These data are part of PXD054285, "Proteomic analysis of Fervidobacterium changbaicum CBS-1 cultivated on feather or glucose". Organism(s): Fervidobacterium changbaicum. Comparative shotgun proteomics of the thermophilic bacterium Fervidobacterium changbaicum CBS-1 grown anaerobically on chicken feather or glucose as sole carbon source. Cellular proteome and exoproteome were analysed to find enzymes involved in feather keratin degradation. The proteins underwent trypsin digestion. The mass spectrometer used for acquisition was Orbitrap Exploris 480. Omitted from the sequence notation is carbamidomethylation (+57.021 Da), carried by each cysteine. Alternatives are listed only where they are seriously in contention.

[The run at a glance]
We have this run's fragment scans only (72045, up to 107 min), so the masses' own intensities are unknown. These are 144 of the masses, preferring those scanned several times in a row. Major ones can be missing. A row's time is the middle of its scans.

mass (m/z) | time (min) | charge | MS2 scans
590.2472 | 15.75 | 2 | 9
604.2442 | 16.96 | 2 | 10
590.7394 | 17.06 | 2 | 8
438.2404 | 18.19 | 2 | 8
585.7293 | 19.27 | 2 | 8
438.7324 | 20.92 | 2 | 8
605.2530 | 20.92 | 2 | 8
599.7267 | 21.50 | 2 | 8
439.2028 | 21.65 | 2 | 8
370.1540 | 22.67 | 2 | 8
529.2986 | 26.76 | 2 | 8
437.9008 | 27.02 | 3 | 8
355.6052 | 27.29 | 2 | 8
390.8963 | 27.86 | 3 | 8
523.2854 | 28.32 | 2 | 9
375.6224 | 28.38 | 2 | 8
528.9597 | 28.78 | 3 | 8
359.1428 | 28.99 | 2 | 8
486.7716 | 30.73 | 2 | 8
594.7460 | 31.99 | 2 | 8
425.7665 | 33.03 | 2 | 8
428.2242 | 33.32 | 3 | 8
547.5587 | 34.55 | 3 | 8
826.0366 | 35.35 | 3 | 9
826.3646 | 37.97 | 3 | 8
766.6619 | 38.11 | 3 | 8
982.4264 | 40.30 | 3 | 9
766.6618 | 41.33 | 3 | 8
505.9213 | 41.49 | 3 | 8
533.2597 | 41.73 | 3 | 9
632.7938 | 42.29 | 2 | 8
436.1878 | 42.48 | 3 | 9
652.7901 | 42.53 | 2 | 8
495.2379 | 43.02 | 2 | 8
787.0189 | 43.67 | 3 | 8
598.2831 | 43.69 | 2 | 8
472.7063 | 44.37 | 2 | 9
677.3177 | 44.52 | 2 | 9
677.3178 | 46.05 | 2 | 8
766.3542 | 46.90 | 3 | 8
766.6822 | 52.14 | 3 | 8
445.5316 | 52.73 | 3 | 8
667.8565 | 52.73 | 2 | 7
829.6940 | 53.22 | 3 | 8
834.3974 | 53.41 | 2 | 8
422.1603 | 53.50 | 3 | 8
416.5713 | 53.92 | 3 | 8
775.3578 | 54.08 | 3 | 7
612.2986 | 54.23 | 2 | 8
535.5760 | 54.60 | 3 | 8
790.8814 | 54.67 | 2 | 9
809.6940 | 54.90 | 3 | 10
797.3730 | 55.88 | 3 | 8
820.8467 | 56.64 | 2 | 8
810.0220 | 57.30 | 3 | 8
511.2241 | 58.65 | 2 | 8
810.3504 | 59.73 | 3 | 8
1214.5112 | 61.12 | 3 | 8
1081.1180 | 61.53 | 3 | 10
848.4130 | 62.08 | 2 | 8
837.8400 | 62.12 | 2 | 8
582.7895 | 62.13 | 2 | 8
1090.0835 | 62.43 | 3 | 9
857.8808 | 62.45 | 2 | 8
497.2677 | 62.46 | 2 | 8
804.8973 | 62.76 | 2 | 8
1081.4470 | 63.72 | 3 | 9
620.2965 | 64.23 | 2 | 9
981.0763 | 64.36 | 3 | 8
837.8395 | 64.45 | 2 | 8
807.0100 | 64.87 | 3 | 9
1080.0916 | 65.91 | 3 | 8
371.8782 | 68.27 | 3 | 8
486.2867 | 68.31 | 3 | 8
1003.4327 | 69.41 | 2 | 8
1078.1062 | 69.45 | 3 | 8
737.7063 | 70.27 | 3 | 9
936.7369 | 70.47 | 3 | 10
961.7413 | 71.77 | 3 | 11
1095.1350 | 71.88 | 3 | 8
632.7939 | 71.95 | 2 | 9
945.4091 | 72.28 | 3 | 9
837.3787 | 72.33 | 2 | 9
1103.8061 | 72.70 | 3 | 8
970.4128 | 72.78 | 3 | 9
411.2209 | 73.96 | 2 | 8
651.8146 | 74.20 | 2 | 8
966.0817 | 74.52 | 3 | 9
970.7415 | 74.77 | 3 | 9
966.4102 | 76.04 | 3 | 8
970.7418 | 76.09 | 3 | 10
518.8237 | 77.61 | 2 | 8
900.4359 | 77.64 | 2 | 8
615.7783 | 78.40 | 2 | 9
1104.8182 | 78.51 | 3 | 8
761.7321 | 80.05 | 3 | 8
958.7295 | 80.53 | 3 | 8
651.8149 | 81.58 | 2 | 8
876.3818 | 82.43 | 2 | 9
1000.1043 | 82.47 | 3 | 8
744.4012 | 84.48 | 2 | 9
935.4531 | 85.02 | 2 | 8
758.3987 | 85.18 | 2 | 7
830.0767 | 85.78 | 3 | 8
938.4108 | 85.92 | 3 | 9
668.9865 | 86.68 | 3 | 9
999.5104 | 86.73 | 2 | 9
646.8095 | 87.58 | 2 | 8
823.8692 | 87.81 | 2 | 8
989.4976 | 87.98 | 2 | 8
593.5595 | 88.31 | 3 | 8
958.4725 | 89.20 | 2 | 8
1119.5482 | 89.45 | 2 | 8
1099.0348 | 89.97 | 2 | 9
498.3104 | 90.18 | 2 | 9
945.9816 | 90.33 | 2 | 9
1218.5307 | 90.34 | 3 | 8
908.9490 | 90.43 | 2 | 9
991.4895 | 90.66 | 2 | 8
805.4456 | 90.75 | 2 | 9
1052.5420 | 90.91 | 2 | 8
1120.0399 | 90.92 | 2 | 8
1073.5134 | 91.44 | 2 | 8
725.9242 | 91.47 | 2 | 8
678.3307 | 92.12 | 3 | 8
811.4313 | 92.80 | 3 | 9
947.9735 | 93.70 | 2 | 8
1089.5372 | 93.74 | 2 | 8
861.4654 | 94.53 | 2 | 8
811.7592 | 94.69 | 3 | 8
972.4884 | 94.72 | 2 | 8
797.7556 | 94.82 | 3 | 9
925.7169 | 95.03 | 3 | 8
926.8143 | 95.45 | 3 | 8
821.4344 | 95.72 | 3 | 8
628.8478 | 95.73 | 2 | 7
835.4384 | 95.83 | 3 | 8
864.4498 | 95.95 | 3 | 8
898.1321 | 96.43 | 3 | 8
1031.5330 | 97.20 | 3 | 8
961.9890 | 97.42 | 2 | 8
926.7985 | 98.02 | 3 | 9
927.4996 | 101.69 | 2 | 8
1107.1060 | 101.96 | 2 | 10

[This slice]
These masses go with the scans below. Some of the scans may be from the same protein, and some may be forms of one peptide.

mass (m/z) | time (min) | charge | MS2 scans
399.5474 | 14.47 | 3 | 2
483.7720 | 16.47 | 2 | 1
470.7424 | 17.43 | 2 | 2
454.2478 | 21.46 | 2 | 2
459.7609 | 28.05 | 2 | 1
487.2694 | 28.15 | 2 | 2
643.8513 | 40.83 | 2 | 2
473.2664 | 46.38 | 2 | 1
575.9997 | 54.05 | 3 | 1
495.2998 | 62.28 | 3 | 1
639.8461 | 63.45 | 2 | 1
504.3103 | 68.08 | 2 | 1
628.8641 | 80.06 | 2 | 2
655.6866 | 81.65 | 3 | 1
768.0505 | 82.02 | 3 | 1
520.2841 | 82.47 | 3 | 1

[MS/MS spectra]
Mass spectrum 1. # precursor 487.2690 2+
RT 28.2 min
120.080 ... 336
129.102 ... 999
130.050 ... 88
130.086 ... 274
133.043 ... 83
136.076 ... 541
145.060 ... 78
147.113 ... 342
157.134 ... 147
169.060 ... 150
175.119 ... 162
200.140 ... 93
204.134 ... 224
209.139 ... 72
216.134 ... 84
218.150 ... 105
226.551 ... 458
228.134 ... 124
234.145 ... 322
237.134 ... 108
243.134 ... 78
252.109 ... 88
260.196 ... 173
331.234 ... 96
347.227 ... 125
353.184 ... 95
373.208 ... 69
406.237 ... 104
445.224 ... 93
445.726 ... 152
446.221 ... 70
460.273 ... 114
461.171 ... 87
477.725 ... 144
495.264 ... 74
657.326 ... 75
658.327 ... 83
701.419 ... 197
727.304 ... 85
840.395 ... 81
First choice: GSQGAIELAK
Certainty: confident, 99%
Protein: Formate--tetrahydrofolate ligase (fhs, A0ABX5QRS8)
Peak identities: 129.102: y1-H2O, 130.086: y1-NH3, 145.060: b2, 147.113: y1, 200.140: y2-H2O, 218.150: y2, 331.234: y3, 406.237: y8-H2O^2, 460.273: y4, 701.419: y7

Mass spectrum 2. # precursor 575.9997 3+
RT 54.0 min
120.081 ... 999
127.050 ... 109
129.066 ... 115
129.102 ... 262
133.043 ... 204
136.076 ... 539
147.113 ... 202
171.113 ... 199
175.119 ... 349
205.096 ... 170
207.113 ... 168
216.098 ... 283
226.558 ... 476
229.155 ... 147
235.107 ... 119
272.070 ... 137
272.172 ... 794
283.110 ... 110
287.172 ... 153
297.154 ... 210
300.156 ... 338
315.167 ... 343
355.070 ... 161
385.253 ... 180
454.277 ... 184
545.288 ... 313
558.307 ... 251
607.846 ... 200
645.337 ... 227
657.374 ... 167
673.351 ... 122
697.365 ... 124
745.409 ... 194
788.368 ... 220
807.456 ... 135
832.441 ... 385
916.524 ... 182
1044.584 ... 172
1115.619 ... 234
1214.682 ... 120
First choice: IGEIVVAQSENKGLIR
Certainty: confident, 99%
Protein: Formate--tetrahydrofolate ligase (fhs, A0ABX5QRS8)
Peak identities: 171.113: b2, 175.119: y1, 300.156: b3, 558.307: y10^2, 607.846: y11^2, 657.374: y12^2, 916.524: y8, 1044.584: y9, 1115.619: y10, 1214.682: y11

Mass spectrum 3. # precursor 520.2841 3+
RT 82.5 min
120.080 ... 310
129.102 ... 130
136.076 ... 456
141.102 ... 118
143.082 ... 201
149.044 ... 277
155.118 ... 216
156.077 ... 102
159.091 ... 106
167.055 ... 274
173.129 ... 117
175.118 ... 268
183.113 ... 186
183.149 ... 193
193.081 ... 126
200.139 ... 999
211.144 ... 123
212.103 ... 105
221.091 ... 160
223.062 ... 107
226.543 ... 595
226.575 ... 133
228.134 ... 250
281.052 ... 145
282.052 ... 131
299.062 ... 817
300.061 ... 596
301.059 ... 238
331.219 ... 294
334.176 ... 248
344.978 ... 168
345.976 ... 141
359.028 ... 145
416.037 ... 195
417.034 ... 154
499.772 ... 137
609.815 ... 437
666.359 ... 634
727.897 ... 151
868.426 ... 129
First choice: NIIGYLYYIDRR
Certainty: fairly confident, 90%
Protein: DNA polymerase III subunit delta (CBS1_09320, A0AAE5XCS6)
Peak identities: 136.076: Imm-Y, 175.118: y1, 200.139: a2, 228.134: b2, 331.219: y2, 334.176: IGY internal, 499.772: y7^2, 609.815: y9^2, 666.359: y10^2, 868.426: y6-NH3

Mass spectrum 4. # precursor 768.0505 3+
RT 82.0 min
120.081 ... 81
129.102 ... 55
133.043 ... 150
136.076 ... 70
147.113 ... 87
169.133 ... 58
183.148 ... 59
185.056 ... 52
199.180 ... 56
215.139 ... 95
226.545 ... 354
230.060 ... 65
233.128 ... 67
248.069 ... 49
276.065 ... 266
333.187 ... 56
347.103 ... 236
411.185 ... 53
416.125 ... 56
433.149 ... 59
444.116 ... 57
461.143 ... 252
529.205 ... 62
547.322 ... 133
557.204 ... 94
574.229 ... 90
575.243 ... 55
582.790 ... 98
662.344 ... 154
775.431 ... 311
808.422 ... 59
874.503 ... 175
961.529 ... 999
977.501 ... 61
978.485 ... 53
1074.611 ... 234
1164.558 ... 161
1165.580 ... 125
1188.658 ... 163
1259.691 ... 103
First choice: EIDAVVNNSPVPCVLNEAYAK
Certainty: tentative, 60%
Other contenders: none of these [tentative, 40%]
Protein: Formate--tetrahydrofolate ligase (fhs, A0ABX5QRS8), if the peptide is right
Peak identities: 129.102: y1-H2O, 133.043: Imm-C(cam), 136.076: Imm-Y, 147.113: y1, 215.139: a2, 411.185: b4-H2O, 582.790: y10^2, 808.422: y7, 1164.558: y10
Likely co-fragmented peptide: CDANISVLDTLTGR/2 at m/z 767.88, with 276.065: b2, 333.187: y3, 347.103: b3, 461.143: b4, 547.322: y5, 574.229: b5, 662.344: y6, 775.431: y7, 874.503: y8, 961.529: y9, 1074.611: y10, 1188.658: y11, 1259.691: y12

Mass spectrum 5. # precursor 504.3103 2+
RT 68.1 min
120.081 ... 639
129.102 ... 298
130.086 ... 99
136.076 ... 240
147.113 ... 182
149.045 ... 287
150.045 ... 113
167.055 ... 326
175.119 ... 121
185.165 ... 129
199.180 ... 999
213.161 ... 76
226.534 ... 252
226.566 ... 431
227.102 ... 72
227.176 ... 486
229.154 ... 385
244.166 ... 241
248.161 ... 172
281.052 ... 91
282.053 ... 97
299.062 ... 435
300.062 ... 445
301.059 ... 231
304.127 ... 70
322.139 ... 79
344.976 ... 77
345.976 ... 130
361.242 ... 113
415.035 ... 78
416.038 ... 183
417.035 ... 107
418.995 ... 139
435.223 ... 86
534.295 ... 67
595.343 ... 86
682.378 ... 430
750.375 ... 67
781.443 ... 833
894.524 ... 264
First choice: ILVSSFITK
Certainty: confident, 99%
Protein: DNA polymerase III subunit delta (CBS1_09320, A0AAE5XCS6)
Peak identities: 120.081: Imm-F, 129.102: y1-H2O, 130.086: y1-NH3, 147.113: y1, 185.165: LV-CO internal, 199.180: a2, 213.161: LV internal, 227.176: b2, 248.161: y2, 304.127: SSF-H2O internal, 322.139: SSF internal, 361.242: y3, 435.223: SSFI internal, 595.343: y5, 682.378: y6, 781.443: y7, 894.524: y8

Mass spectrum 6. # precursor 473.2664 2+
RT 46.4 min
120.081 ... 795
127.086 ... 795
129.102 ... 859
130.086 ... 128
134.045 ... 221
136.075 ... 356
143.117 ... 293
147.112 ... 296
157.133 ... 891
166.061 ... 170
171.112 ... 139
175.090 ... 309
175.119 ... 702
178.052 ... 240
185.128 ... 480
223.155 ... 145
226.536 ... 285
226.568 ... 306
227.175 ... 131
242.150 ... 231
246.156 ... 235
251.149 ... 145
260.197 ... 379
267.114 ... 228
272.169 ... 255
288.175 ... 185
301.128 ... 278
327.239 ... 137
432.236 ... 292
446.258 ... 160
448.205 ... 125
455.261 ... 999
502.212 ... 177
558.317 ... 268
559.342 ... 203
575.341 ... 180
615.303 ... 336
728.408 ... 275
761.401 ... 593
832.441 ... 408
First choice: LASDIADLK
Certainty: tentative, 50%
Other contenders: LASDLADLK [tentative, 50%]
Protein: Formate--tetrahydrofolate ligase (fhs, A0ABX5QRS8)
Peak identities (best match): 129.102: y1-H2O, 130.086: y1-NH3, 147.112: y1, 157.133: a2, 185.128: b2, 260.197: y2, 446.258: y4, 559.342: y5, 761.401: y7, 832.441: y8

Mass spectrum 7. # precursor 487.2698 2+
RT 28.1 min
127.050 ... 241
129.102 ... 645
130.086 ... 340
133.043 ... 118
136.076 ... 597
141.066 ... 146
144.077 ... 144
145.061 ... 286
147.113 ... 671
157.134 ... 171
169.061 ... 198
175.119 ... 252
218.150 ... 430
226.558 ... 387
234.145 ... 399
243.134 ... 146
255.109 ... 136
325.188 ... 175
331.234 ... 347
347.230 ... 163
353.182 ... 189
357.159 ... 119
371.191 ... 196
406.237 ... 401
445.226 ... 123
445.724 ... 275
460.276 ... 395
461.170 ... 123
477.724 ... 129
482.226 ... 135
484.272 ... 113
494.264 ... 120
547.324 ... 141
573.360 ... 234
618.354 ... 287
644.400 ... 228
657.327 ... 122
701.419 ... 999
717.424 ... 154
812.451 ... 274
The same precursor as scan 1 and at about the same time. Recurring here: that scan's b2, y1, y2, y3, y4 and y7.
First choice: GSQGAIELAK
Certainty: confident, 99%
Protein: Formate--tetrahydrofolate ligase (fhs, A0ABX5QRS8)
Peak identities: 127.050: b2-H2O, 129.102: y1-H2O, 130.086: y1-NH3, 145.061: b2, 147.113: y1, 218.150: y2, 243.134: IE internal, 255.109: b3-H2O, 331.234: y3, 371.191: GAIE internal, 406.237: y8-H2O^2, 460.276: y4, 573.360: y5, 644.400: y6, 701.419: y7, 812.451: y8-NH3

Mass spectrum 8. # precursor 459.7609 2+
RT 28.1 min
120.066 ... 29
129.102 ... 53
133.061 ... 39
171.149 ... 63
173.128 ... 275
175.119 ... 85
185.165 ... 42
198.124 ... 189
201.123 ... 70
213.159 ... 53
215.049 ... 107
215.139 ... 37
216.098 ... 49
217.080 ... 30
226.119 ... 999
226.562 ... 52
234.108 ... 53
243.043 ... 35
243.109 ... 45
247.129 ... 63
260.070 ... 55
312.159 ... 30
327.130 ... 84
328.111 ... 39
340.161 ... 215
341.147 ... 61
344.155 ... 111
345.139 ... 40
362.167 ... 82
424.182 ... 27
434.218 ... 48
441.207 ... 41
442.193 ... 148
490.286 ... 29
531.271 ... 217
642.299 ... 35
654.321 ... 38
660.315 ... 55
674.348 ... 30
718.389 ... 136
First choice: TVVETIEK
Certainty: fairly confident, 85%
Other contenders: none of these [doubtful, 15%]
Protein: Formate--tetrahydrofolate ligase (fhs, A0ABX5QRS8)
Peak identities: 129.102: y1-H2O, 173.128: a2, 201.123: b2, 490.286: y4, 718.389: y6

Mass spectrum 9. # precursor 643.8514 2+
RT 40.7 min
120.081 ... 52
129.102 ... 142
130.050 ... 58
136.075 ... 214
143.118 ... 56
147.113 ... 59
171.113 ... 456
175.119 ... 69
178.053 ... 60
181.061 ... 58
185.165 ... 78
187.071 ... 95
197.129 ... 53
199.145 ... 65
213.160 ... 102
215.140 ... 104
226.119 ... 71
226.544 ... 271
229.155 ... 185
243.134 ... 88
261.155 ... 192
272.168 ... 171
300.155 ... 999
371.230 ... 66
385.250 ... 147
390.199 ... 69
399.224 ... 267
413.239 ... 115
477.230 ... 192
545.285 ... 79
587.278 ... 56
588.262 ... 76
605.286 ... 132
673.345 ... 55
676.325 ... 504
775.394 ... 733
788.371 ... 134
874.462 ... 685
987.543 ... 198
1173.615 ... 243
Relative to scan 2, the neutral mass is about 439.29 Da lighter. Shared peaks include scan 2's b2 and b3. Moved by the same mass: that scan's y8 to 477.230 (y4 here), y9 to 605.286 (y5 here), y10 to 676.325 (y6 here), y11 to 775.394 (y7 here).
First choice: IGEIVVAQSENK
Certainty: confident, 99%
Protein: Formate--tetrahydrofolate ligase (fhs, A0ABX5QRS8)
Peak identities: 129.102: y1-H2O, 143.118: a2, 147.113: y1, 171.113: b2, 185.165: IV-CO internal, 187.071: GE internal, 199.145: VV internal, 213.160: IV internal, 215.140: EI-CO internal, 243.134: EI internal, 261.155: y2, 300.155: b3, 390.199: y3, 399.224: GEIV internal, 413.239: b4, 477.230: y4, 587.278: y5-H2O, 588.262: y5-NH3, 605.286: y5, 676.325: y6, 775.394: y7, 874.462: y8, 987.543: y9, 1173.615: y11

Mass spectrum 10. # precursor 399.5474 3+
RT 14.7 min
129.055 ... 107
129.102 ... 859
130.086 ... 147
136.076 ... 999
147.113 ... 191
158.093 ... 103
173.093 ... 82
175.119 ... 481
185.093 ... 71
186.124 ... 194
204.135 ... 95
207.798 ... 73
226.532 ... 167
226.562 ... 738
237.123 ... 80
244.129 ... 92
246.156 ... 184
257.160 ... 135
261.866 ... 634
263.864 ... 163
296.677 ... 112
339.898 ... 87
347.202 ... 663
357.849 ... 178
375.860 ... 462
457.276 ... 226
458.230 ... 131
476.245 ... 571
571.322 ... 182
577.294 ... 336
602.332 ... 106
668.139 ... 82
First choice: AGKVTYTETAR
Certainty: confident, 99%
Protein: Formate--tetrahydrofolate ligase (fhs, A0ABX5QRS8)
Peak identities: 136.076: Imm-Y, 158.093: y1-NH3, 173.093: TA internal, 175.119: y1, 186.124: GK internal, 246.156: y2, 257.160: b3, 347.202: y3, 457.276: b5, 458.230: y4-H2O, 476.245: y4, 577.294: y5, 602.332: b6-H2O

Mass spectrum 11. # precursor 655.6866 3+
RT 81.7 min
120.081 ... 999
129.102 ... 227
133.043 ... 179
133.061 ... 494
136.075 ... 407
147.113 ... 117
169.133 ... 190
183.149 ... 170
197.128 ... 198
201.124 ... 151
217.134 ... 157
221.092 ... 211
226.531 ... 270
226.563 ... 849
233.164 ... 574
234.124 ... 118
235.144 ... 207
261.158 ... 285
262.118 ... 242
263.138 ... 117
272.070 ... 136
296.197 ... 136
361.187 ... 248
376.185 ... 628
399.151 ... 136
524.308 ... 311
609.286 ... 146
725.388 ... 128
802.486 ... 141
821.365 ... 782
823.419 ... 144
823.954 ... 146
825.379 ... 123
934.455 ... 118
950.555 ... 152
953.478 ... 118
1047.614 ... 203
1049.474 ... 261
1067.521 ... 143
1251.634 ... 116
First choice: YGVPVVVALNKFESDTAR
Certainty: fairly confident, 90%
Protein: Formate--tetrahydrofolate ligase (fhs, A0ABX5QRS8)
Peak identities: 120.081: Imm-F, 136.075: Imm-Y, 221.092: b2, 296.197: VPV internal, 725.388: y13^2, 825.379: y7, 953.478: y8, 1067.521: y9, 1251.634: y11

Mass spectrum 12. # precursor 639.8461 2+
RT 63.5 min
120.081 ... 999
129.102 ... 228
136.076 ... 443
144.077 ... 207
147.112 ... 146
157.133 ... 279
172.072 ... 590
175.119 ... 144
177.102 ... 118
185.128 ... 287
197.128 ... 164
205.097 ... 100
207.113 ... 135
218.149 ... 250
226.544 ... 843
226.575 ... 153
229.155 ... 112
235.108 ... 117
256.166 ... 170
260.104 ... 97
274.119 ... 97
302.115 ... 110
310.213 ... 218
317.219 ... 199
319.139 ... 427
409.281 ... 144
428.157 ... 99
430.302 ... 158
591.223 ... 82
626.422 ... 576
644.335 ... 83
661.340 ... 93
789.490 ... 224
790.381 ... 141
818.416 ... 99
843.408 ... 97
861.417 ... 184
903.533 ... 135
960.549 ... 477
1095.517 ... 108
First choice: NGFGNYPVIVAK
Certainty: confident, 99%
Protein: Formate--tetrahydrofolate ligase (fhs, A0ABX5QRS8)
Peak identities: 120.081: Imm-F, 129.102: y1-H2O, 136.076: Imm-Y, 144.077: a2, 147.112: y1, 172.072: b2, 177.102: GF-CO internal, 197.128: PV internal, 205.097: GF internal, 218.149: y2, 302.115: b3-NH3, 310.213: PVI internal, 317.219: y3, 319.139: b3, 409.281: PVIV internal, 430.302: y4, 626.422: y6, 789.490: y7, 903.533: y8, 960.549: y9

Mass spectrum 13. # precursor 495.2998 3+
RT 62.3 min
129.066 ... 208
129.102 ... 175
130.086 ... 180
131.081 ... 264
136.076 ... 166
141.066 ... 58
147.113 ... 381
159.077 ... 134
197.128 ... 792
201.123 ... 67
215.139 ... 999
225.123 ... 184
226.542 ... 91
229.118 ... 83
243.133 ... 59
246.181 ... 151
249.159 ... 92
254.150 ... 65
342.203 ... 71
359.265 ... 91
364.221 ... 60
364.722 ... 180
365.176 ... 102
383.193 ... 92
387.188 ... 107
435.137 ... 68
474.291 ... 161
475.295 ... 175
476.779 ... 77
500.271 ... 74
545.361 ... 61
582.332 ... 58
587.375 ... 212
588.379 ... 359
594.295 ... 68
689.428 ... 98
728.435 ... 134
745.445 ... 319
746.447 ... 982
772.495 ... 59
First choice: VKDLGAQGAVTALLK
Certainty: tentative, 60%
Other contenders: none of these [tentative, 40%]
Protein: Formate--tetrahydrofolate ligase (fhs, A0ABX5QRS8), if the peptide is right
Peak identities: 129.102: y1-H2O, 130.086: y1-NH3, 147.113: y1, 545.361: y5, 772.495: y8

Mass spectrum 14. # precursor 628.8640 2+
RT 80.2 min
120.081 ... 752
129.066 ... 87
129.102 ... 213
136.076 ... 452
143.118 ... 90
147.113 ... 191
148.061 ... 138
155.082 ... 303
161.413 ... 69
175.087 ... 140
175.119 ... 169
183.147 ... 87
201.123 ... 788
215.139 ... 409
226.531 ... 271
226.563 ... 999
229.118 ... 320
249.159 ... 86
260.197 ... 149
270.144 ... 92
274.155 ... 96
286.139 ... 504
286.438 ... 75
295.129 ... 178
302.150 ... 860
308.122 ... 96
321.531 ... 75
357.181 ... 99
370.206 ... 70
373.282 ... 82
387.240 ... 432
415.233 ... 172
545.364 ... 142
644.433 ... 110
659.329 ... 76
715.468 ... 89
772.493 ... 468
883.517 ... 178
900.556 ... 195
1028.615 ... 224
First choice: DLGAQGAVTALLK
Certainty: confident, 99%
Protein: Formate--tetrahydrofolate ligase (fhs, A0ABX5QRS8)
Peak identities: 129.102: y1-H2O, 147.113: y1, 201.123: a2, 229.118: b2, 260.197: y2, 286.139: b3, 357.181: b4, 370.206: LGAQ internal, 373.282: y3, 545.364: y5, 644.433: y6, 715.468: y7, 772.493: y8, 883.517: y9-NH3, 900.556: y9, 1028.615: y11

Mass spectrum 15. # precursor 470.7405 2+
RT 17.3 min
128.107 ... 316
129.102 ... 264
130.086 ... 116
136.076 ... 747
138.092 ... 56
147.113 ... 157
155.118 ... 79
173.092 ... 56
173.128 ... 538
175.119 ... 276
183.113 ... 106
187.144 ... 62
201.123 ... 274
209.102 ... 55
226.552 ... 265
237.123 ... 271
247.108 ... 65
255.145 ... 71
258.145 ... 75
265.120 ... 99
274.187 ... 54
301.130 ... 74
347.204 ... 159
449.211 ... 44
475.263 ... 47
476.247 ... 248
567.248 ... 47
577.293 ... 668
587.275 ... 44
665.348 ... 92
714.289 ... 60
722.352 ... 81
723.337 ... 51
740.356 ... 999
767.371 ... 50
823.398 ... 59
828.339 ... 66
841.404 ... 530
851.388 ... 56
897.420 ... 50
Against scan 10, this peptide measures about 256.15 Da lighter. Recurring here: that scan's y1, y3, y4 and y5. Shifted by that mass: that scan's b5 to 201.123 (b2 here).
First choice: VTYTETAR
Certainty: confident, 99%
Protein: Formate--tetrahydrofolate ligase (fhs, A0ABX5QRS8)
Peak identities: 136.076: Imm-Y, 173.092: TA internal, 173.128: a2, 175.119: y1, 183.113: b2-H2O, 201.123: b2, 237.123: TY-CO internal, 247.108: TY-H2O internal, 265.120: TY internal, 347.204: y3, 476.247: y4, 577.293: y5, 722.352: y6-H2O, 723.337: y6-NH3, 740.356: y6, 823.398: y7-H2O, 841.404: y7

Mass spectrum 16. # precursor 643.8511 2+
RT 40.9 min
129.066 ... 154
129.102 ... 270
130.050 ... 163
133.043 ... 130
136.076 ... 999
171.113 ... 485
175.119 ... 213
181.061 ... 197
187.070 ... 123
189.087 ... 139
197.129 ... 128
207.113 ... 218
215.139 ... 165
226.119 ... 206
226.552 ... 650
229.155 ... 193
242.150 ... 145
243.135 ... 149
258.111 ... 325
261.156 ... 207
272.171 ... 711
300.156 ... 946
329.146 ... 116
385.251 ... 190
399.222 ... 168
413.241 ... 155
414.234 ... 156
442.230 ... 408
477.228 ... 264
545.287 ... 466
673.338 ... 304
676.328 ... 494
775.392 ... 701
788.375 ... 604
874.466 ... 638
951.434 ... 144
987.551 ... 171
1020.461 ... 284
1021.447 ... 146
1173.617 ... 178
Same precursor as scan 9 and at about the same time. Shared peaks include scan 9's b4, y2, y4, y6, y7, y8, y9 and y11.
First choice: IGEIVVAQSENK
Certainty: confident, 99%
Protein: Formate--tetrahydrofolate ligase (fhs, A0ABX5QRS8)
Peak identities: 129.102: y1-H2O, 171.113: b2, 261.156: y2, 300.156: b3, 399.222: GEIV internal, 413.241: b4, 477.228: y4, 676.328: y6, 775.392: y7, 874.466: y8, 987.551: y9, 1173.617: y11

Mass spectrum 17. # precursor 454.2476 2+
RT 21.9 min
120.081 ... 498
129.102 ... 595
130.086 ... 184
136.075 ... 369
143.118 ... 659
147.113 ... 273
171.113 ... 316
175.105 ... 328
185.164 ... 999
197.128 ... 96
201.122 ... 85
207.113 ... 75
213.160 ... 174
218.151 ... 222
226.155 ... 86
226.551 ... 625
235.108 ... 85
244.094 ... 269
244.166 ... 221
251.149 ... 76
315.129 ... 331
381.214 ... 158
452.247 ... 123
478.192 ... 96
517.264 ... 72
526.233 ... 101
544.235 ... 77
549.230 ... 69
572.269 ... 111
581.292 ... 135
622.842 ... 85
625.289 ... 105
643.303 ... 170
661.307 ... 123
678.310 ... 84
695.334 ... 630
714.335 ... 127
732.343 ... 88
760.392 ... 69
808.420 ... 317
First choice: VINEAYAK
Certainty: tentative, 50%
Other contenders: VLNEAYAK [tentative, 50%]
Protein: Formate--tetrahydrofolate ligase (fhs, A0ABX5QRS8)
Peak identities (best match): 129.102: y1-H2O, 130.086: y1-NH3, 136.075: Imm-Y, 147.113: y1, 185.164: a2, 201.122: y2-NH3, 207.113: AY-CO internal, 213.160: b2, 218.151: y2, 235.108: AY internal, 244.094: NE internal, 315.129: NEA internal, 381.214: y3, 452.247: y4, 478.192: NEAY internal, 581.292: y5, 678.310: y6-NH3, 695.334: y6, 808.420: y7

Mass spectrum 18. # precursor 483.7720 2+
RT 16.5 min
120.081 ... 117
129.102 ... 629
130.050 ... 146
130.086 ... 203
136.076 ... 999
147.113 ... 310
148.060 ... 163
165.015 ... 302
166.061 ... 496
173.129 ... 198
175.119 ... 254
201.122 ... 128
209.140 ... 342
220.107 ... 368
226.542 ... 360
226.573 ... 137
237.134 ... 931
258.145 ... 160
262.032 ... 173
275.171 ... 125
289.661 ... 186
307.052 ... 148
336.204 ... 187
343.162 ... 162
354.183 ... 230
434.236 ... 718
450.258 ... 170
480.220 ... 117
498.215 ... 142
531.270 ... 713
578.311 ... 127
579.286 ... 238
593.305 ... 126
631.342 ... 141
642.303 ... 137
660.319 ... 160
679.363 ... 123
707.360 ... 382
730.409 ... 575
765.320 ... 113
First choice: VHVENLQK
Certainty: confident, 99%
Protein: Formate--tetrahydrofolate ligase (fhs, A0ABX5QRS8)
Peak identities: 129.102: y1-H2O, 130.086: y1-NH3, 147.113: y1, 209.140: a2, 237.134: b2, 258.145: y2-NH3, 275.171: y2, 336.204: b3, 343.162: VEN internal, 434.236: y7^2, 480.220: HVEN internal, 579.286: b5, 631.342: y5, 730.409: y6

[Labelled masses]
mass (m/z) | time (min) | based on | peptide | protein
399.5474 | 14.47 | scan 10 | AGKVTYTETAR | fhs
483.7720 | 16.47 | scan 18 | VHVENLQK | fhs
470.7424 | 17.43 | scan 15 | VTYTETAR | fhs
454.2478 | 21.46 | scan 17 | VINEAYAK (I or L uncertain) | fhs
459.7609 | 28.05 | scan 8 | TVVETIEK | fhs
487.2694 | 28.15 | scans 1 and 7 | GSQGAIELAK | fhs
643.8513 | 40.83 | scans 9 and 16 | IGEIVVAQSENK | fhs
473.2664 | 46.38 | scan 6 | LASDIADLK (I or L uncertain) | fhs
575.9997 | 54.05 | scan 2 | IGEIVVAQSENKGLIR | fhs
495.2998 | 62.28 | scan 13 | VKDLGAQGAVTALLK (uncertain) | fhs, if the peptide is right
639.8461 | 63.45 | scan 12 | NGFGNYPVIVAK | fhs
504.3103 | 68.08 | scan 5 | ILVSSFITK | DNA polymerase III subunit delta (A0AAE5XCS6)
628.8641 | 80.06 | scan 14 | DLGAQGAVTALLK | fhs
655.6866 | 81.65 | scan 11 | YGVPVVVALNKFESDTAR | fhs
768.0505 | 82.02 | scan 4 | EIDAVVNNSPVPCVLNEAYAK (uncertain) | fhs, if the peptide is right
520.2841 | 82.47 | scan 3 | NIIGYLYYIDRR | DNA polymerase III subunit delta (A0AAE5XCS6)

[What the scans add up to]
- Scans 1, 2, 6, 7, 8, 9, 10, 11, 12, 14, 15, 16, 17 and 18: 12 peptides of Formate--tetrahydrofolate ligase (fhs, A0ABX5QRS8). These scans cover residues 210-218, 221-236, 239-251, 364-389, 403-428, 457-467 and 476-487 of its 555 residues. Scans 4 and 13 may belong here too.
- Scans 3 and 5: 2 peptides of DNA polymerase III subunit delta (CBS1_09320, A0AAE5XCS6). These scans cover residues 289-300 and 309-317 of its 342 residues.